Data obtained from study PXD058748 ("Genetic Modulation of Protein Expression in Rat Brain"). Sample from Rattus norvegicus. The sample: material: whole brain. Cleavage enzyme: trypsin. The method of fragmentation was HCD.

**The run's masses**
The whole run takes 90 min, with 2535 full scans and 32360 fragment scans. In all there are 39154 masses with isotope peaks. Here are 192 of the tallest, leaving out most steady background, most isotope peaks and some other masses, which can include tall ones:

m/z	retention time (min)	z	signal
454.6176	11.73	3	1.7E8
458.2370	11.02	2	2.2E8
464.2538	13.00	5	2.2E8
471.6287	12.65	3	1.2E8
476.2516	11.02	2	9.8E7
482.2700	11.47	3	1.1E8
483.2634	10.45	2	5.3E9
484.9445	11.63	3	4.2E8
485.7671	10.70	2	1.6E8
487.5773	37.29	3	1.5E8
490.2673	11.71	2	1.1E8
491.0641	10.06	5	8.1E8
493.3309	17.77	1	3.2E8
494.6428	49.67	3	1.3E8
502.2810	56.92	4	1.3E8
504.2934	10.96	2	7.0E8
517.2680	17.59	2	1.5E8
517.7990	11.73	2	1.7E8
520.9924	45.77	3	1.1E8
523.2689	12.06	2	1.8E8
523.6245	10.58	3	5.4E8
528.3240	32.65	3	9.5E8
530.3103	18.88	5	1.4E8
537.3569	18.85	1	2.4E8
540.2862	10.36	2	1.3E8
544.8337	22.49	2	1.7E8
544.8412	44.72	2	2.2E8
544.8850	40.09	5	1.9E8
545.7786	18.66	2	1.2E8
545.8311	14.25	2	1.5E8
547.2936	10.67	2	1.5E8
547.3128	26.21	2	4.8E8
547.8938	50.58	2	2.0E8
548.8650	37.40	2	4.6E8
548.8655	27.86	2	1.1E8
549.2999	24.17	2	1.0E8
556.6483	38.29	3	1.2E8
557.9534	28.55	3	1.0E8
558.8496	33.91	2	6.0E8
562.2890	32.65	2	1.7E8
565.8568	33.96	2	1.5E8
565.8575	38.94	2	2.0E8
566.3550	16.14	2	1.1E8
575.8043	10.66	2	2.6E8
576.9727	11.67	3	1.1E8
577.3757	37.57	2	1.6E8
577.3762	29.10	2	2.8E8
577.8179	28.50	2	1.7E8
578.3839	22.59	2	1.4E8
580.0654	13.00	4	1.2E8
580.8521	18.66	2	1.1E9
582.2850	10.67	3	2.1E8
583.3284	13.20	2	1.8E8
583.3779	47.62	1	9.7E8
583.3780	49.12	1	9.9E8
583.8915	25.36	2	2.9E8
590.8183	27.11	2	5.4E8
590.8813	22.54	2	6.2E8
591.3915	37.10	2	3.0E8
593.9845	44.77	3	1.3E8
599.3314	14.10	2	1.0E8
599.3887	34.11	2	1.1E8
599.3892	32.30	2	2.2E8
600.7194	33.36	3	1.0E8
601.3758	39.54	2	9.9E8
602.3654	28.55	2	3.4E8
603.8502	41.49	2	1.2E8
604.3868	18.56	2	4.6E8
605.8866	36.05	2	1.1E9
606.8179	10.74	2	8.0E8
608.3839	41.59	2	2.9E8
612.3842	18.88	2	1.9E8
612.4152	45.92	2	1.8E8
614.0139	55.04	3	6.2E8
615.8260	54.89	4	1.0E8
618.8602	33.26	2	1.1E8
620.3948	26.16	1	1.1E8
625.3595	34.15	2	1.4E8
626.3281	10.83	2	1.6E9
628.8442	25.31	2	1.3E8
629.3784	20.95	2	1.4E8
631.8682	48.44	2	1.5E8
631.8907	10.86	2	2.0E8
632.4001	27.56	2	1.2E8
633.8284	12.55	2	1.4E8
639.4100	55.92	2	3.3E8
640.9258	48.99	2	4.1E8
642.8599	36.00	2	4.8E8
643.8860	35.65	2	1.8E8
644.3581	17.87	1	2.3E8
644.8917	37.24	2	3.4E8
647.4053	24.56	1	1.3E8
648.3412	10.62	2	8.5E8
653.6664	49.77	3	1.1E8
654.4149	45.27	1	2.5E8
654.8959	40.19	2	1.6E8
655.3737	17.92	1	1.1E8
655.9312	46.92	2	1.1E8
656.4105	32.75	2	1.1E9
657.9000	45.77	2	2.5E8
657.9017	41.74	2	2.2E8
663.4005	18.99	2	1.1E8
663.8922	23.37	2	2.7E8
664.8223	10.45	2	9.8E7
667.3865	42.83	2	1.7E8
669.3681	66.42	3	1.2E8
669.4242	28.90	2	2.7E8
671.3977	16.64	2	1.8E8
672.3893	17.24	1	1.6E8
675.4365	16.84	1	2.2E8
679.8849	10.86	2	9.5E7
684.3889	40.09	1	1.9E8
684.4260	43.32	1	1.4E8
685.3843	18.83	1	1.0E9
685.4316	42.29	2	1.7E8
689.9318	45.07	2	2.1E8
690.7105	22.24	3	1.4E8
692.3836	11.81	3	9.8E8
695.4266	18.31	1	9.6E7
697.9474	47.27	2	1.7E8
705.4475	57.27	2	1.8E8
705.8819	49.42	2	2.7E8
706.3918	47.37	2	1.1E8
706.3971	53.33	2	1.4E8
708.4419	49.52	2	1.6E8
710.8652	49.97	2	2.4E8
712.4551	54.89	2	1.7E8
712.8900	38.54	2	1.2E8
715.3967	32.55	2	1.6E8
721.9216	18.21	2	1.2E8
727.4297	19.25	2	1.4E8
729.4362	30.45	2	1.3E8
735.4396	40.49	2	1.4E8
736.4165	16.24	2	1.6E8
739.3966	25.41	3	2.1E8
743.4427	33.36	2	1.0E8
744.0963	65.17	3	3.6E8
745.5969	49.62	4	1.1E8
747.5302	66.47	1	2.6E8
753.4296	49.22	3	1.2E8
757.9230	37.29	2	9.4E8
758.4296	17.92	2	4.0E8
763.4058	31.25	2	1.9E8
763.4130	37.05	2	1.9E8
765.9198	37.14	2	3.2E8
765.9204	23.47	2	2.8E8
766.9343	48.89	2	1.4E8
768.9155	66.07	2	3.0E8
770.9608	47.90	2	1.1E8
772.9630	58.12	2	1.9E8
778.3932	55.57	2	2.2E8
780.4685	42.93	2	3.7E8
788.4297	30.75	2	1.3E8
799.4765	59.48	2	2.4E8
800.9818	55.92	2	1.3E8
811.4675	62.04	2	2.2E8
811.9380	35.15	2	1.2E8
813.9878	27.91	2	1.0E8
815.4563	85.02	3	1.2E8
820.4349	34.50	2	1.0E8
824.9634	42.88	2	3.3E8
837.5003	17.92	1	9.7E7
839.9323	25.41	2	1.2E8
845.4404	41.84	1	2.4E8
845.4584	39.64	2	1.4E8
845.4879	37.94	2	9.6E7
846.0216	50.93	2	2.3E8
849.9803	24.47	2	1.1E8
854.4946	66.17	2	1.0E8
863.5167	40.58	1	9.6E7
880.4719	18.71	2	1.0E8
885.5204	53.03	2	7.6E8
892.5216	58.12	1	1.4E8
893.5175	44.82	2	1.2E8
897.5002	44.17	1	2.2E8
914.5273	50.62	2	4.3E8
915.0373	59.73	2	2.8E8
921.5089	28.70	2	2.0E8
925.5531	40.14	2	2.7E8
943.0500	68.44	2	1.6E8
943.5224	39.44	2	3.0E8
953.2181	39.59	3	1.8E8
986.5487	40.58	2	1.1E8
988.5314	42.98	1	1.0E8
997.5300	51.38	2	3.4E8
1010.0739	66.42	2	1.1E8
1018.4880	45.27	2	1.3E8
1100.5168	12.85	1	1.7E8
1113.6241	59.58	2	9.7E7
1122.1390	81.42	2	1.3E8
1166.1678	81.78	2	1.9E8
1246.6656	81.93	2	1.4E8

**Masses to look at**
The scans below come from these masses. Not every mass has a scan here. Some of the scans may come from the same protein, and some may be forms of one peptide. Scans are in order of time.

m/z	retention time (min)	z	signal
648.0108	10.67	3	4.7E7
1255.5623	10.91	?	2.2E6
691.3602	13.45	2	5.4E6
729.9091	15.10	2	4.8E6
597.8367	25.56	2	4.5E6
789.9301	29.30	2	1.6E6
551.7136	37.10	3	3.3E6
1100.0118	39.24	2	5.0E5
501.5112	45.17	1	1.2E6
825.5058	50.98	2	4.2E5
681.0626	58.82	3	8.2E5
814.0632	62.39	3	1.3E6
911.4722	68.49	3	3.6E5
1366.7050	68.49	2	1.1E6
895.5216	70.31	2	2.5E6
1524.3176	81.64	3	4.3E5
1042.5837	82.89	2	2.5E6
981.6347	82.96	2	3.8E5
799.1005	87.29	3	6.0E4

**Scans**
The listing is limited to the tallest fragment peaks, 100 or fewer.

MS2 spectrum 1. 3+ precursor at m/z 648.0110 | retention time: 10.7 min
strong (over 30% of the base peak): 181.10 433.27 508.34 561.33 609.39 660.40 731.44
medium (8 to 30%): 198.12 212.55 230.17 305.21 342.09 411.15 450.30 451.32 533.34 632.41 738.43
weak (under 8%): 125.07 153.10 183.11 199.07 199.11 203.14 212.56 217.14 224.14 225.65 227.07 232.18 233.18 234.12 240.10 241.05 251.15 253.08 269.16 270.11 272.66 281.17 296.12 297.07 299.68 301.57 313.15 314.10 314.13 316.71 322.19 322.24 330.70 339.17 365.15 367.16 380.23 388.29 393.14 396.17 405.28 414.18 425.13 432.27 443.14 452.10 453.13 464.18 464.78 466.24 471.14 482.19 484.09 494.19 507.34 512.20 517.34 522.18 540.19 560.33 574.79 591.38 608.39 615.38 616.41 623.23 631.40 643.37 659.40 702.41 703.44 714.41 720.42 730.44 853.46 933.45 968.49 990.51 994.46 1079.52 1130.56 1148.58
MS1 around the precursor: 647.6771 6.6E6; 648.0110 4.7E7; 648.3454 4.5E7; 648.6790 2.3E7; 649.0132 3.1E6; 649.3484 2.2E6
Peptide call: [TMTpro]-QAGVGELEAC[Carbamidomethyl]DGK[TMTpro] (high)
From: PHD finger protein 5A (Phf5a, A0A8L2Q323)
Fragment assignments: 451.32 (y1) | 508.34 (y2) | 433.27 (b1) | 561.33 (b3) | 660.40 (b4) | 643.37 (b4-NH3) | 405.28 (a1) | 533.34 (a3) | 632.41 (a4) | 305.21 (tag ion)

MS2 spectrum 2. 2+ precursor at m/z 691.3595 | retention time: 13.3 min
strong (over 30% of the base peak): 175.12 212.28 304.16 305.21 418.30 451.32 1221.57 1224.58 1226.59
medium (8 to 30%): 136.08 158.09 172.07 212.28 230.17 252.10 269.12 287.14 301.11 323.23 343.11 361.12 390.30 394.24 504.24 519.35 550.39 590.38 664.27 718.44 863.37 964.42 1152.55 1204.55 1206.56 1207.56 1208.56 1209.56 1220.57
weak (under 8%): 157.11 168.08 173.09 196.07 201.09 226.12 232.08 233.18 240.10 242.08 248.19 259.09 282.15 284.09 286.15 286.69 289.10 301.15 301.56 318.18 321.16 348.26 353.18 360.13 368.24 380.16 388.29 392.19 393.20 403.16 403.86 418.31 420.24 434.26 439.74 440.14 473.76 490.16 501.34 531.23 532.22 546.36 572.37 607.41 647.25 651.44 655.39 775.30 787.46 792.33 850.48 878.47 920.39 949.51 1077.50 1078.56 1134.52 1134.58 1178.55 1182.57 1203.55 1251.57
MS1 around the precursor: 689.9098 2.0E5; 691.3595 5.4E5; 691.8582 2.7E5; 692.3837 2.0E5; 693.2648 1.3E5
Peptide call: [TMTpro]-LTAQC[Carbamidomethyl]AEER (very high)
From: receptor protein serine/threonine kinase (Bmpr2, F1LQC5)
Fragment assignments: 175.12 (y1) | 304.16 (y2) | 504.24 (y4) | 664.27 (y5) | 792.33 (y6) | 863.37 (y7) | 964.42 (y8) | 418.30 (b1) | 519.35 (b2) | 590.38 (b3) | 718.44 (b4) | 878.47 (b5) | 949.51 (b6) | 1078.56 (b7) | 157.11 (y1-H2O) | 158.09 (y1-NH3) | 286.15 (y2-H2O) | 287.14 (y2-NH3) | 647.25 (y5-NH3) | 775.30 (y6-NH3) | 501.34 (b2-H2O) | 572.37 (b3-H2O) | 390.30 (a1) | 850.48 (a5) | 301.15 (TAQ internal) | 343.11 (C[Carbamidomethyl]AE-H2O internal) | 360.13 (AQC[Carbamidomethyl] internal) | 361.12 (C[Carbamidomethyl]AE internal) | 490.16 (C[Carbamidomethyl]AEE internal) | 305.21 (tag ion)

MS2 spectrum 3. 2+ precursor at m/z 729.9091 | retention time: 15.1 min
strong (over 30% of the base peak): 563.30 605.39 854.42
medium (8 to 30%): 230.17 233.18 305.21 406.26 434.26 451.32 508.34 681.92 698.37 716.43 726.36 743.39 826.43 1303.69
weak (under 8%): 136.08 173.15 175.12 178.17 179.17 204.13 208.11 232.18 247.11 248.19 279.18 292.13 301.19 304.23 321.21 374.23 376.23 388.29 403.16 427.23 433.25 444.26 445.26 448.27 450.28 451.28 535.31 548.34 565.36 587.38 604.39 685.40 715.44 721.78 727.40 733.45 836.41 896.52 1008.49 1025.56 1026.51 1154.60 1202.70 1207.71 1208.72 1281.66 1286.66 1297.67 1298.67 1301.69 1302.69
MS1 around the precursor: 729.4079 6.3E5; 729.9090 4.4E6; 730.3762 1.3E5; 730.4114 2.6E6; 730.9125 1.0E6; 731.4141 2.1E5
Peptide call: [TMTpro]-EEYQPGK[TMTpro] (very high)
From: RCG57798, isoform CRA_a (rCG_57798, A6JHL9)
Fragment assignments: 451.32 (y1) | 508.34 (y2) | 605.39 (y3) | 733.45 (y4) | 896.52 (y5) | 1025.56 (y6) | 434.26 (b1) | 563.30 (b2) | 726.36 (b3) | 854.42 (b4) | 1008.49 (b6) | 587.38 (y3-H2O) | 715.44 (y4-H2O) | 716.43 (y4-NH3) | 836.41 (b4-H2O) | 406.26 (a1) | 535.31 (a2) | 698.37 (a3) | 826.43 (a4) | 292.13 (YQ internal) | 136.08 (imm Y) | 305.21 (tag ion)

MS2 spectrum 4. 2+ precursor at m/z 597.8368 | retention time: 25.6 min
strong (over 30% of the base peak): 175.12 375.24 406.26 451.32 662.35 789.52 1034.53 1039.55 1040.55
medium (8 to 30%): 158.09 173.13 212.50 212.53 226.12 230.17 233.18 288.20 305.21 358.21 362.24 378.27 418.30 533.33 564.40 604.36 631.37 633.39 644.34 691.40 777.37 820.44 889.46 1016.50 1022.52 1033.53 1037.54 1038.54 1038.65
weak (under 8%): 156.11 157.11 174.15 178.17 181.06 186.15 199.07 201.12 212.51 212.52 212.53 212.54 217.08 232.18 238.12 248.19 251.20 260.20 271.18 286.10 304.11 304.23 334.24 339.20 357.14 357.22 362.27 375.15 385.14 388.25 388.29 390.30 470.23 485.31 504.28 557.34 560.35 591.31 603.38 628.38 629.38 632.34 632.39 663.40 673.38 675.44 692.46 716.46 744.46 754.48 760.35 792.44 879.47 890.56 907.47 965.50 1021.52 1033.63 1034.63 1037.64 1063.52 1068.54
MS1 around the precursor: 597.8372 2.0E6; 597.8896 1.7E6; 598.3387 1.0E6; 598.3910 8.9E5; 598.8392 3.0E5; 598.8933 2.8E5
Peptide call: [TMTpro]-LDASESLR (very high)
From: Clathrin heavy chain 1 (Cltc, P11442)
Fragment assignments: 175.12 (y1) | 288.20 (y2) | 375.24 (y3) | 504.28 (y4) | 591.31 (y5) | 662.35 (y6) | 777.37 (y7) | 418.30 (b1) | 533.33 (b2) | 604.36 (b3) | 691.40 (b4) | 820.44 (b5) | 907.47 (b6) | 157.11 (y1-H2O) | 158.09 (y1-NH3) | 271.18 (y2-NH3) | 357.22 (y3-H2O) | 358.21 (y3-NH3) | 644.34 (y6-H2O) | 760.35 (y7-NH3) | 673.38 (b4-H2O) | 889.46 (b6-H2O) | 390.30 (a1) | 663.40 (a4) | 792.44 (a5) | 879.47 (a6) | 286.10 (SES-H2O internal) | 304.11 (SES internal) | 375.15 (ASES internal) | 305.21 (tag ion)

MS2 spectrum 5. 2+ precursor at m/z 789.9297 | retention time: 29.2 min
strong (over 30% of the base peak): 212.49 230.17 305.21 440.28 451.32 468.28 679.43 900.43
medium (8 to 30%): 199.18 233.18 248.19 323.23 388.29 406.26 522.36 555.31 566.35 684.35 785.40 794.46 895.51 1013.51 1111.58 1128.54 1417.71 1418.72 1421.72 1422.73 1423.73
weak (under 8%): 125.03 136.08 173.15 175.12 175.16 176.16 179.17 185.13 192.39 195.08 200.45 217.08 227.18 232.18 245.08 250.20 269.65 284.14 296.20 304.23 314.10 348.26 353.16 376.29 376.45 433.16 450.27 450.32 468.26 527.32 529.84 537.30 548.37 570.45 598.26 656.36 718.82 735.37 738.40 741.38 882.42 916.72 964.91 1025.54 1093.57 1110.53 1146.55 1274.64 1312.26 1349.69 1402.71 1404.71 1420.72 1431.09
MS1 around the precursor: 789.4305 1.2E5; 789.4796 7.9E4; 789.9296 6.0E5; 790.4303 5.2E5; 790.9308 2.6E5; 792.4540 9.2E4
Peptide call: [TMTpro]-YSETDLDK[TMTpro] (very high)
From: RCG57798, isoform CRA_a (rCG_57798, A6JHL9)
Fragment assignments: 451.32 (y1) | 566.35 (y2) | 679.43 (y3) | 794.46 (y4) | 895.51 (y5) | 1111.58 (y7) | 468.28 (b1) | 555.31 (b2) | 684.35 (b3) | 785.40 (b4) | 900.43 (b5) | 1013.51 (b6) | 1128.54 (b7) | 1093.57 (y7-H2O) | 537.30 (b2-H2O) | 882.42 (b5-H2O) | 1110.53 (b7-H2O) | 440.28 (a1) | 527.32 (a2) | 656.36 (a3) | 217.08 (SE internal) | 433.16 (SETD internal) | 136.08 (imm Y) | 305.21 (tag ion)

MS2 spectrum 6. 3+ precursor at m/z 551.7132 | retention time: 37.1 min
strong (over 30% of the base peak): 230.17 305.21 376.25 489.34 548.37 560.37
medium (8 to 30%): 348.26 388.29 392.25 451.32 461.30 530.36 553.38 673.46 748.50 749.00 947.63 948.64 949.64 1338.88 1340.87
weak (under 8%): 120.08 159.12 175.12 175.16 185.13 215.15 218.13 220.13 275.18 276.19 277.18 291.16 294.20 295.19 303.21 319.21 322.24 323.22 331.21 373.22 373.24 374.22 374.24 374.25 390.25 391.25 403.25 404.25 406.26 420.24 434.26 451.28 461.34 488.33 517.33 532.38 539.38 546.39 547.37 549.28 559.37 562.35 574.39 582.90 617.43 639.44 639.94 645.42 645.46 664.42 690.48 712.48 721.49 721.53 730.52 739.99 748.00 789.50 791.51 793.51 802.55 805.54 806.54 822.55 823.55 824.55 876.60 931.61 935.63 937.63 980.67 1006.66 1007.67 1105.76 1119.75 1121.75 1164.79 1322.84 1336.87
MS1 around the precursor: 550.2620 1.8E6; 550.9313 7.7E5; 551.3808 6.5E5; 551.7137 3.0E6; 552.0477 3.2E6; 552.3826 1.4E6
Peptide call: [TMTpro]-ALAIK[TMTpro]PK[TMTpro] (very high)
From: Armadillo repeat-containing protein 10 (Armc10, B1WBW4)
Fragment assignments: 451.32 (y1) | 548.37 (y2) | 980.67 (y3) | 1164.79 (y5) | 582.90 (y5^2) | 639.44 (y6^2) | 376.25 (b1) | 489.34 (b2) | 560.37 (b3) | 673.46 (b4) | 1105.76 (b5) | 553.38 (b5^2) | 530.36 (y2-H2O) | 574.39 (y5-NH3^2) | 348.26 (a1) | 461.34 (a2) | 532.38 (a3) | 645.46 (a4) | 185.13 (LA internal) | 546.39 (IK[TMTpro] internal) | 617.43 (AIK[TMTpro] internal) | 730.52 (LAIK[TMTpro] internal) | 305.21 (tag ion) | 639.94 (y6^2 iso1)

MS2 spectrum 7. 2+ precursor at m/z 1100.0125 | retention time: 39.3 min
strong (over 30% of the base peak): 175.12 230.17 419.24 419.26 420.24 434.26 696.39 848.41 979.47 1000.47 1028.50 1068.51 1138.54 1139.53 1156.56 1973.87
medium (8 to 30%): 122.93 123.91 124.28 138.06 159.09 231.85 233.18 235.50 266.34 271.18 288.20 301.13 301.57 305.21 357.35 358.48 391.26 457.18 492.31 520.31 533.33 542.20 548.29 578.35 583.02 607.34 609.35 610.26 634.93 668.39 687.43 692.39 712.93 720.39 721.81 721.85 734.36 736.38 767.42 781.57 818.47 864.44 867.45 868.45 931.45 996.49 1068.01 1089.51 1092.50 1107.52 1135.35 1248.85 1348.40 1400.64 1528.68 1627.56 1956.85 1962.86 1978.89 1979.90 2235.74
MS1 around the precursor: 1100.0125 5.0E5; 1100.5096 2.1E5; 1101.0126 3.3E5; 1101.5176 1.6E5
Peptide call: [TMTpro]-NTSEQDQPM[Oxidation]GGWEMIR (very high)
From: Lamin-B1 (Lmnb1, P70615)
Fragment assignments: 175.12 (y1) | 288.20 (y2) | 419.24 (y3) | 548.29 (y4) | 734.36 (y5) | 848.41 (y7) | 1092.50 (y9) | 419.26 (b1) | 520.31 (b2) | 607.34 (b3) | 736.38 (b4) | 864.44 (b5) | 979.47 (b6) | 1107.52 (b7) | 271.18 (y2-NH3) | 931.45 (y8-CH4SO) | 1028.50 (y9-CH4SO) | 1156.56 (y10-CH4SO) | 1528.68 (y13-CH4SO) | 1089.51 (b7-H2O) | 391.26 (a1) | 492.31 (a2) | 1068.01 (precursor-CH4SO^2) | 301.13 (GGW internal) | 159.09 (imm W) | 305.21 (tag ion) | 1068.51 (precursor-CH4SO^2 iso1)

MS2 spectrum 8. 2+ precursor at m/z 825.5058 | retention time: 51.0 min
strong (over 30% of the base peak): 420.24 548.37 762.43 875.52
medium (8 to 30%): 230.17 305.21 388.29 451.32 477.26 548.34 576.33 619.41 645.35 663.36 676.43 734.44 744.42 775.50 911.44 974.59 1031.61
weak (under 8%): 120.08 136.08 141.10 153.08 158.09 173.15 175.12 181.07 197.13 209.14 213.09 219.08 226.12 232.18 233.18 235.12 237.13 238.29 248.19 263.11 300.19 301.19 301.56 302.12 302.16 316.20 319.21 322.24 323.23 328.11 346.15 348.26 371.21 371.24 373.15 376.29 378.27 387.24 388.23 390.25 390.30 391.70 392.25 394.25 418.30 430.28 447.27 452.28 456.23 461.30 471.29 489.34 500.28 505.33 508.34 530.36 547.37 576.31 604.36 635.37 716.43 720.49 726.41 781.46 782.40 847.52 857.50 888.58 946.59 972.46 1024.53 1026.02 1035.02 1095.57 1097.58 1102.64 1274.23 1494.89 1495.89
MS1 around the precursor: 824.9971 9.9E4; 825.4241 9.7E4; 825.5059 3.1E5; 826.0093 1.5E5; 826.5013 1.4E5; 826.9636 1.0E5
Peptide call: [TMTpro]-DGVSVLVGAPK[TMTpro] (very high)
From: Integrin subunit alpha 5 (Itga5, A0A8I6A7G7)
Fragment assignments: 451.32 (y1) | 548.37 (y2) | 619.41 (y3) | 676.43 (y4) | 775.50 (y5) | 888.58 (y6) | 420.24 (b1) | 477.26 (b2) | 576.33 (b3) | 663.36 (b4) | 762.43 (b5) | 875.52 (b6) | 974.59 (b7) | 1031.61 (b8) | 1102.64 (b9) | 530.36 (y2-H2O) | 645.35 (b4-H2O) | 744.42 (b5-H2O) | 857.50 (b6-H2O) | 392.25 (a1) | 548.34 (a3) | 635.37 (a4) | 734.44 (a5) | 847.52 (a6) | 946.59 (a7) | 226.12 (GAP internal) | 300.19 (SVL internal) | 305.21 (tag ion)

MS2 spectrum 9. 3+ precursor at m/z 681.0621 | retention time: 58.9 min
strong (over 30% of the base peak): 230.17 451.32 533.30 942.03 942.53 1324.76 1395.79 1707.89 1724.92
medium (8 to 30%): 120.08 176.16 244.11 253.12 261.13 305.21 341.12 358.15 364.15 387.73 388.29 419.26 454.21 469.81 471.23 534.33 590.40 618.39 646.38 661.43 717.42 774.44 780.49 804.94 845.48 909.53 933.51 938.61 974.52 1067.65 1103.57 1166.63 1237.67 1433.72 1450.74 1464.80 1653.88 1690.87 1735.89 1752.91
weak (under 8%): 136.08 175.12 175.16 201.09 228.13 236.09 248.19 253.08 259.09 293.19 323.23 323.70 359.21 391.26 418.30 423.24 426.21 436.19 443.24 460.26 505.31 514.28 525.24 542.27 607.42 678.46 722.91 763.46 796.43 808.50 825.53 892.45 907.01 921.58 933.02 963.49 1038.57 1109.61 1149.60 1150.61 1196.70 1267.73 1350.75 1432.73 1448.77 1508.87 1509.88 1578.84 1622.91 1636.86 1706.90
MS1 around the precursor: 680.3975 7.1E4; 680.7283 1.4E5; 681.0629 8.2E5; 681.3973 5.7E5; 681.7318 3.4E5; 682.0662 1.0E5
Peptide call: [TMTpro]-NNLAGAEELFARK[TMTpro] (very high)
From: Clathrin heavy chain 1 (Cltc, P11442)
Fragment assignments: 451.32 (y1) | 607.42 (y2) | 678.46 (y3) | 825.53 (y4) | 938.61 (y5) | 469.81 (y5^2) | 1067.65 (y6) | 534.33 (y6^2) | 1196.70 (y7) | 1267.73 (y8) | 1324.76 (y9) | 1395.79 (y10) | 1508.87 (y11) | 1622.91 (y12) | 419.26 (b1) | 533.30 (b2) | 646.38 (b3) | 717.42 (b4) | 774.44 (b5) | 845.48 (b6) | 974.52 (b7) | 1103.57 (b8) | 590.40 (y2-NH3) | 661.43 (y3-NH3) | 808.50 (y4-NH3) | 921.58 (y5-NH3) | 391.26 (a1) | 505.31 (a2) | 618.39 (a3) | 120.08 (imm F) | 305.21 (tag ion) | 1509.88 (y11 iso1)

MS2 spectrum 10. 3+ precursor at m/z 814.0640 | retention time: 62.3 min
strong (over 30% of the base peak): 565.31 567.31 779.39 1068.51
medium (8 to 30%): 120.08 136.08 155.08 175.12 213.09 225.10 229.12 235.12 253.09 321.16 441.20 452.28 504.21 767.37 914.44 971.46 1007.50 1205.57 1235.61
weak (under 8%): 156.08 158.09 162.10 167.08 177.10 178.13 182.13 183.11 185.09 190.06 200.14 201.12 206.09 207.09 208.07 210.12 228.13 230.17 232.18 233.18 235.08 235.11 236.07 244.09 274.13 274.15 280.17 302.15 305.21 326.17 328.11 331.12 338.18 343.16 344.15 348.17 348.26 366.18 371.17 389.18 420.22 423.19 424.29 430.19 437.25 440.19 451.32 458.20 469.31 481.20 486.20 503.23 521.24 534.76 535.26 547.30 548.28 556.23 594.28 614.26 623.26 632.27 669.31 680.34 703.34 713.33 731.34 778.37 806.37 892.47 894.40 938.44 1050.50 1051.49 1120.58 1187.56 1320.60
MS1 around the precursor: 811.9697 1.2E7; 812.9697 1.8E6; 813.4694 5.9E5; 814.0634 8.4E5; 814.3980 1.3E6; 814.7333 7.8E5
Peptide call: [TMTpro]-FDPDLDLDHPGFSDQVYR (very high)
From: Tyrosine 3-monooxygenase (Th, P04177)
Fragment assignments: 175.12 (y1) | 338.18 (y2) | 437.25 (y3) | 565.31 (y4) | 680.34 (y5) | 767.37 (y6) | 914.44 (y7) | 971.46 (y8) | 1068.51 (y9) | 534.76 (y9^2) | 1205.57 (y10) | 1320.60 (y11) | 452.28 (b1) | 567.31 (b2) | 779.39 (b4) | 892.47 (b5) | 1007.50 (b6) | 1120.58 (b7) | 1235.61 (b8) | 938.44 (b14^2) | 158.09 (y1-NH3) | 321.16 (y2-NH3) | 420.22 (y3-NH3) | 547.30 (y4-H2O) | 548.28 (y4-NH3) | 1050.50 (y9-H2O) | 1051.49 (y9-NH3) | 1187.56 (y10-H2O) | 594.28 (y10-H2O^2) | 424.29 (a1) | 155.08 (PG internal) | 185.09 (DP-CO internal) | 200.14 (QV-CO internal) | 201.12 (DL-CO internal) | 213.09 (DP internal) | 225.10 (DH-CO internal) | 228.13 (QV internal) | 229.12 (DL internal) | 235.11 (FS internal) | 235.12 (HP internal) | 244.09 (DQ internal) | 253.09 (DH internal) | 302.15 (PGF internal) | 326.17 (PDL internal) | 328.11 (DPD internal) | 331.12 (SDQ internal) | 343.16 (DQV internal) | 344.15 (DLD internal) | 366.18 (LDH internal) | 389.18 (PGFS internal) | 430.19 (SDQV internal) | 441.20 (DPDL internal) | 481.20 (DLDH internal) | 504.21 (PGFSD internal) | 632.27 (PGFSDQ internal) | 669.31 (PDLDLD internal) | 120.08 (imm F) | 136.08 (imm Y) | 305.21 (tag ion)

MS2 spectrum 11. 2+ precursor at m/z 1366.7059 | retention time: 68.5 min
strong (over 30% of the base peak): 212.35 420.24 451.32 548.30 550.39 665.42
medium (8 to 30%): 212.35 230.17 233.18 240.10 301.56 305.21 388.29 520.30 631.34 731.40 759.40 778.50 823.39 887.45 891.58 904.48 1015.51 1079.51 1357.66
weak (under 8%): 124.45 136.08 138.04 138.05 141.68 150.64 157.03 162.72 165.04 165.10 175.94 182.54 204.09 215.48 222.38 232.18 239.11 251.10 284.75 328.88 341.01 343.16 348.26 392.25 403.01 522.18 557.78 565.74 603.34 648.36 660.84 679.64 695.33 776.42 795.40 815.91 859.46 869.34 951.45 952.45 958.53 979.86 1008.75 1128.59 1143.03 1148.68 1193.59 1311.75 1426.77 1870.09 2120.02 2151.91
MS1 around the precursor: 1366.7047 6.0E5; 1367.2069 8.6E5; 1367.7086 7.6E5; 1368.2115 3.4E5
Peptide call: [TMTpro]-DQM[Oxidation]QQQLNDYEQLLDVK[TMTpro] (very high)
From: Lamin-B1 (Lmnb1, P70615)
Fragment assignments: 451.32 (y1) | 550.39 (y2) | 665.42 (y3) | 778.50 (y4) | 891.58 (y5) | 1148.68 (y7) | 1311.75 (y8) | 1426.77 (y9) | 420.24 (b1) | 548.30 (b2) | 695.33 (b3) | 823.39 (b4) | 951.45 (b5) | 1079.51 (b6) | 631.34 (b3-CH4SO) | 759.40 (b4-CH4SO) | 887.45 (b5-CH4SO) | 1015.51 (b6-CH4SO) | 1128.59 (b7-CH4SO) | 1357.66 (b9-CH4SO) | 392.25 (a1) | 520.30 (a2) | 795.40 (a4) | 343.16 (LND internal) | 522.18 (NDYE internal) | 136.08 (imm Y) | 305.21 (tag ion) | 952.45 (b5 iso1)

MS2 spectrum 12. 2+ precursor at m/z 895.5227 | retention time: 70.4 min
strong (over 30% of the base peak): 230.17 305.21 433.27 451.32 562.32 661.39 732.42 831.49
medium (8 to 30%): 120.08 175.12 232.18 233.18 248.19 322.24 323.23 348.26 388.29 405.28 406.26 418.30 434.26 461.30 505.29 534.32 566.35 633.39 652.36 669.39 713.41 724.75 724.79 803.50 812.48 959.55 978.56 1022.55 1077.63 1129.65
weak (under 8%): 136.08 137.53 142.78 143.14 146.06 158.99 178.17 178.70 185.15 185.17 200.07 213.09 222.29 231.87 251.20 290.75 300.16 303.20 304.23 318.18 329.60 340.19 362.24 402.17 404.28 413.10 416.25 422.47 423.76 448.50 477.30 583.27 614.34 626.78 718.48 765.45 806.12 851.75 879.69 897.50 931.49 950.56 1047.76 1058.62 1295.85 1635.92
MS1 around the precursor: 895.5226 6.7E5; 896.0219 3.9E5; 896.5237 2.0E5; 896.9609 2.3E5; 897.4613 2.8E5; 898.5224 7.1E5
Peptide call: [TMTpro]-QEVAVFVFDK[TMTpro] (very high)
From: SCY1-like protein 2 (Scyl2, A0A0G2JVC2)
Fragment assignments: 451.32 (y1) | 566.35 (y2) | 713.41 (y3) | 812.48 (y4) | 959.55 (y5) | 1058.62 (y6) | 1129.65 (y7) | 433.27 (b1) | 562.32 (b2) | 661.39 (b3) | 732.42 (b4) | 831.49 (b5) | 978.56 (b6) | 1077.63 (b7) | 405.28 (a1) | 534.32 (a2) | 633.39 (a3) | 803.50 (a5) | 950.56 (a6) | 300.16 (EVA internal) | 318.18 (AVF internal) | 120.08 (imm F) | 305.21 (tag ion)

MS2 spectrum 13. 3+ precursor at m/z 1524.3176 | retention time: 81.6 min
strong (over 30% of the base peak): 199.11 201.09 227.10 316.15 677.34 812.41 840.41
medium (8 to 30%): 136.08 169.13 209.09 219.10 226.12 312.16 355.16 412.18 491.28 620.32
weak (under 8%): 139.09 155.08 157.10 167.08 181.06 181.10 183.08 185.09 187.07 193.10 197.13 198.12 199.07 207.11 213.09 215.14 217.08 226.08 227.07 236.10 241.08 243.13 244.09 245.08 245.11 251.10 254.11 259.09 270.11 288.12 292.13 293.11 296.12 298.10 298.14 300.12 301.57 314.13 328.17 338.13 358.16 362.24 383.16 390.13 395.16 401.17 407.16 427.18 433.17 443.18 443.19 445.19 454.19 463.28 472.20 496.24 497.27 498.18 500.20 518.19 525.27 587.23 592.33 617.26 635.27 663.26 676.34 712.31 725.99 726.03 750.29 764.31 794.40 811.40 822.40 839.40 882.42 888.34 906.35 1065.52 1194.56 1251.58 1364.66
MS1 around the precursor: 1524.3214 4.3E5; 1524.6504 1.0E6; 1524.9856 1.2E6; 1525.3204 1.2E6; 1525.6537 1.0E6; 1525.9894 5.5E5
Peptide call: [TMTpro]-GEEGYPQEGILEDMPVDPSSEAYEMPSEEGYQDYEPEA (high)
From: Alpha-synuclein (Snca, P37377)
Fragment assignments: 219.10 (y2) | 316.15 (y3) | 445.19 (y4) | 362.24 (b1) | 491.28 (b2) | 620.32 (b3) | 677.34 (b4) | 840.41 (b5) | 1065.52 (b7) | 1194.56 (b8) | 1251.58 (b9) | 1364.66 (b10) | 201.09 (y2-H2O) | 298.14 (y3-H2O) | 427.18 (y4-H2O) | 822.40 (b5-H2O) | 463.28 (a2) | 592.33 (a3) | 812.41 (a5) | 157.10 (PS-CO internal) | 167.08 (PS-H2O internal) | 169.13 (PV-CO internal) | 185.09 (PS internal) | 187.07 (EG internal) | 197.13 (PV internal) | 198.12 (PQ-CO internal) | 199.07 (SE-H2O internal) | 199.11 (EP-CO internal) | 209.09 (EP-H2O internal) | 213.09 (DP internal) | 215.14 (LE-CO internal) | 217.08 (SE internal) | 226.12 (PQ internal) | 227.07 (ED-H2O internal) | 227.10 (EP internal) | 241.08 (EE-H2O internal) | 243.13 (LE internal) | 244.09 (QD internal) | 245.08 (ED internal) | 259.09 (EE internal) | 270.11 (SEA-H2O internal) | 288.12 (SEA internal) | 292.13 (YQ internal) | 293.11 (YE internal) | 296.12 (PSE-H2O internal) | 300.12 (DPS internal) | 312.16 (PVD internal) | 314.13 (PSE internal) | 328.17 (MPV internal) | 355.16 (PQE internal) | 358.16 (LED internal) | 401.17 (PSSE internal) | 407.16 (YQD internal) | 412.18 (PQEG internal) | 443.18 (PSEE internal) | 443.19 (DMPV internal) | 472.20 (PSSEA internal) | 496.24 (PVDPS internal) | 500.20 (PSEEG internal) | 525.27 (PQEGI internal) | 635.27 (PSSEAY internal) | 663.26 (PSEEGY internal) | 136.08 (imm Y)

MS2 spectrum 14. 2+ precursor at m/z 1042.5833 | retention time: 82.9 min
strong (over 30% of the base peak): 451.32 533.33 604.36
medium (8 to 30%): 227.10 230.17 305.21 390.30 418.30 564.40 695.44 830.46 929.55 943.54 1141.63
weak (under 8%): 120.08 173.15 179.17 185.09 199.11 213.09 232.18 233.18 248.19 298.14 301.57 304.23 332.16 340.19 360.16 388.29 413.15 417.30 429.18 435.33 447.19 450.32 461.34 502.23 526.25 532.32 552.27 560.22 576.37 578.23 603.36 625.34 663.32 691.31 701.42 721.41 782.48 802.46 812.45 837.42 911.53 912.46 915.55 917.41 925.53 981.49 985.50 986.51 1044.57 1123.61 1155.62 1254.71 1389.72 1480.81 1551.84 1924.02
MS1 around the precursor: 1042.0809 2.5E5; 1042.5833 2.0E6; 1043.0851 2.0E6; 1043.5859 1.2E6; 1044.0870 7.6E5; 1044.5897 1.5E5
Peptide call: [TMTpro]-LDAPELPDFSMLK[TMTpro] (very high)
From: Vacuolar protein sorting-associated protein 33B (Vps33b, Q63616)
Fragment assignments: 451.32 (y1) | 564.40 (y2) | 695.44 (y3) | 782.48 (y4) | 929.55 (y5) | 1044.57 (y6) | 1141.63 (y7) | 1254.71 (y8) | 1480.81 (y10) | 1551.84 (y11) | 418.30 (b1) | 533.33 (b2) | 604.36 (b3) | 701.42 (b4) | 830.46 (b5) | 943.54 (b6) | 1155.62 (b8) | 1389.72 (b10) | 911.53 (y5-H2O) | 1123.61 (y7-H2O) | 812.45 (b5-H2O) | 925.53 (b6-H2O) | 390.30 (a1) | 576.37 (a3) | 802.46 (a5) | 915.55 (a6) | 185.09 (PD-CO internal) | 199.11 (PE-CO internal) | 213.09 (PD internal) | 227.10 (PE internal) | 298.14 (APE internal) | 332.16 (SML internal) | 340.19 (PEL internal) | 360.16 (PDF internal) | 447.19 (PDFS internal) | 552.27 (PELPD internal) | 578.23 (PDFSM internal) | 691.31 (PDFSML internal) | 120.08 (imm F) | 305.21 (tag ion)

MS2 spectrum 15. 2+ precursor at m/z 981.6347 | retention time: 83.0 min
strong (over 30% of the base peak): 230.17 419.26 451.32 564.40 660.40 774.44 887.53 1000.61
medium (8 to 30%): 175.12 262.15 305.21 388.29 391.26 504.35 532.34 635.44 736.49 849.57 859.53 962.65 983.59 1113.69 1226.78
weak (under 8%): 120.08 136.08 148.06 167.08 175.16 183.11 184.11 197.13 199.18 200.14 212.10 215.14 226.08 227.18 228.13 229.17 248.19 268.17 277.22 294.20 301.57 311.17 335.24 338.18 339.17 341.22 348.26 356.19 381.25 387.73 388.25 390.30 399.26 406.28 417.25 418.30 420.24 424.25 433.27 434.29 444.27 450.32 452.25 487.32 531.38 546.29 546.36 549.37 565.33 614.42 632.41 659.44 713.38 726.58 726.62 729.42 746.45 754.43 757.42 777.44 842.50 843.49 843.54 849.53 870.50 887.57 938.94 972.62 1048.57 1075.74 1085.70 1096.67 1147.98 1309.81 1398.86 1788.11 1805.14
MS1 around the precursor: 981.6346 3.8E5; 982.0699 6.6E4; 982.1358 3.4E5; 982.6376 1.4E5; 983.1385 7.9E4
Peptide call: [TMTpro]-NLQNLLILTAIK[TMTpro] (very high)
From: Clathrin heavy chain 1 (Cltc, P11442)
Fragment assignments: 451.32 (y1) | 564.40 (y2) | 635.44 (y3) | 736.49 (y4) | 849.57 (y5) | 962.65 (y6) | 1075.74 (y7) | 419.26 (b1) | 532.34 (b2) | 660.40 (b3) | 774.44 (b4) | 887.53 (b5) | 1000.61 (b6) | 1113.69 (b7) | 1226.78 (b8) | 1398.86 (b10) | 434.29 (y1-NH3) | 757.42 (b4-NH3) | 870.50 (b5-NH3) | 983.59 (b6-NH3) | 1096.67 (b7-NH3) | 1309.81 (b9-H2O) | 391.26 (a1) | 504.35 (a2) | 632.41 (a3) | 746.45 (a4) | 859.53 (a5) | 972.62 (a6) | 1085.70 (a7) | 197.13 (LT-H2O internal) | 199.18 (LL-CO internal) | 200.14 (NL-CO internal) | 215.14 (LT internal) | 227.18 (LL internal) | 228.13 (NL internal) | 341.22 (NLL internal) | 356.19 (LQN internal) | 399.26 (ILTA internal) | 305.21 (tag ion)

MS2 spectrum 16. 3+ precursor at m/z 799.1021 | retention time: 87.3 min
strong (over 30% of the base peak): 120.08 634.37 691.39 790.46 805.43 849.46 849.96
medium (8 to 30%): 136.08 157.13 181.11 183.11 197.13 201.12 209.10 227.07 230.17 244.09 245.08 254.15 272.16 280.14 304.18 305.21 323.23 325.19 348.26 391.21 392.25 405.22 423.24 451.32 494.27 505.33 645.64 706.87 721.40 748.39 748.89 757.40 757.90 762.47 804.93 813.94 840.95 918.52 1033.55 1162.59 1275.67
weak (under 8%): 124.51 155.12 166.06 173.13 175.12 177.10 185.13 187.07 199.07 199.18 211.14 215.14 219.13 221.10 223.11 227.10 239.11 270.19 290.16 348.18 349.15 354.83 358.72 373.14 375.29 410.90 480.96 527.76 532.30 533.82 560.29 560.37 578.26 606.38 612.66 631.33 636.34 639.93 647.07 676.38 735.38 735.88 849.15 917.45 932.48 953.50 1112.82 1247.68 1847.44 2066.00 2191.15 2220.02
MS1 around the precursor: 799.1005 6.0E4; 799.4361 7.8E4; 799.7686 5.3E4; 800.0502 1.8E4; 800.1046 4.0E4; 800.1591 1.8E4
Peptide call: [TMTpro]-SLEGVQDELHTLAHALSAIS (very high)
From: Tyrosine 3-monooxygenase (Th, P04177)
Fragment assignments: 219.13 (y2) | 392.25 (b1) | 505.33 (b2) | 634.37 (b3) | 691.39 (b4) | 790.46 (b5) | 918.52 (b6) | 1033.55 (b7) | 1162.59 (b8) | 1275.67 (b9) | 706.87 (b10^2) | 757.40 (b11^2) | 813.94 (b12^2) | 849.46 (b13^2) | 953.50 (b15^2) | 201.12 (y2-H2O) | 272.16 (y3-H2O) | 748.39 (b11-H2O^2) | 748.89 (b11-NH3^2) | 804.93 (b12-H2O^2) | 840.95 (b13-NH3^2) | 606.38 (a3) | 762.47 (a5) | 1247.68 (a9) | 157.13 (LA-CO internal) | 181.11 (AH-CO internal) | 185.13 (LA internal) | 187.07 (EG internal) | 197.13 (TL-H2O internal) | 209.10 (AH internal) | 215.14 (TL internal) | 221.10 (HT-H2O internal) | 227.07 (DE-H2O internal) | 239.11 (HT internal) | 244.09 (QD internal) | 245.08 (DE internal) | 280.14 (AHA internal) | 373.14 (QDE internal) | 423.24 (HTLA internal) | 305.21 (tag ion) | 757.90 (b11^2 iso1) | 849.96 (b13^2 iso1)

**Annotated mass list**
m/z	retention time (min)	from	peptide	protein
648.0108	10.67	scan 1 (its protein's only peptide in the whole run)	[TMTpro]-QAGVGELEAC[Carbamidomethyl]DGK[TMTpro]	Phf5a (rests on one peptide)
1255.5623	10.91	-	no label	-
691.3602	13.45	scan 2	[TMTpro]-LTAQC[Carbamidomethyl]AEER	Bmpr2
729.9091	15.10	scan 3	[TMTpro]-EEYQPGK[TMTpro]	RCG57798, isoform CRA_a (A6JHL9)
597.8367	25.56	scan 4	[TMTpro]-LDASESLR	Cltc
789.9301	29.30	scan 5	[TMTpro]-YSETDLDK[TMTpro]	RCG57798, isoform CRA_a (A6JHL9)
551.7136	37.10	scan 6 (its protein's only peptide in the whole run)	[TMTpro]-ALAIK[TMTpro]PK[TMTpro]	Armc10 (rests on one peptide)
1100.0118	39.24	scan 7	[TMTpro]-NTSEQDQPM[Oxidation]GGWEMIR	Lmnb1
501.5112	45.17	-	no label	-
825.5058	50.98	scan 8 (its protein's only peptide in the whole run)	[TMTpro]-DGVSVLVGAPK[TMTpro]	Itga5 (rests on one peptide)
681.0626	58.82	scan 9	[TMTpro]-NNLAGAEELFARK[TMTpro]	Cltc
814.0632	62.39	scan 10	[TMTpro]-FDPDLDLDHPGFSDQVYR	Th
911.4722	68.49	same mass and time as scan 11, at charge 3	[TMTpro]-DQM[Oxidation]QQQLNDYEQLLDVK[TMTpro]	Lmnb1
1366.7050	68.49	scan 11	[TMTpro]-DQM[Oxidation]QQQLNDYEQLLDVK[TMTpro]	Lmnb1
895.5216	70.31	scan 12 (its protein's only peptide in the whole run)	[TMTpro]-QEVAVFVFDK[TMTpro]	Scyl2 (rests on one peptide)
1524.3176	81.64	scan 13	[TMTpro]-GEEGYPQEGILEDMPVDPSSEAYEMPSEEGYQDYEPEA	Snca
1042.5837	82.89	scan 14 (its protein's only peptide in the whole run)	[TMTpro]-LDAPELPDFSMLK[TMTpro]	Vps33b (rests on one peptide)
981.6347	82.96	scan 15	[TMTpro]-NLQNLLILTAIK[TMTpro]	Cltc
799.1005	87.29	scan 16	[TMTpro]-SLEGVQDELHTLAHALSAIS	Th

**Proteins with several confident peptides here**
- Scans 3 and 5: 2 peptides of RCG57798, isoform CRA_a (rCG_57798, A6JHL9). These scans cover residues 281-288 and 699-705 of its 923 residues.
- Scans 4, 9 and 15: 3 peptides of Clathrin heavy chain 1 (Cltc, P11442). These scans cover residues 355-367, 1023-1034 and 1613-1620 of its 1675 residues.
- Scans 7 and 11: 2 peptides of Lamin-B1 (Lmnb1, P70615). These scans cover residues 351-367 and 458-473 of its 587 residues.
- Scans 10 and 16: 2 peptides of Tyrosine 3-monooxygenase (Th, P04177). These scans cover residues 184-201 and 479-498 of its 498 residues.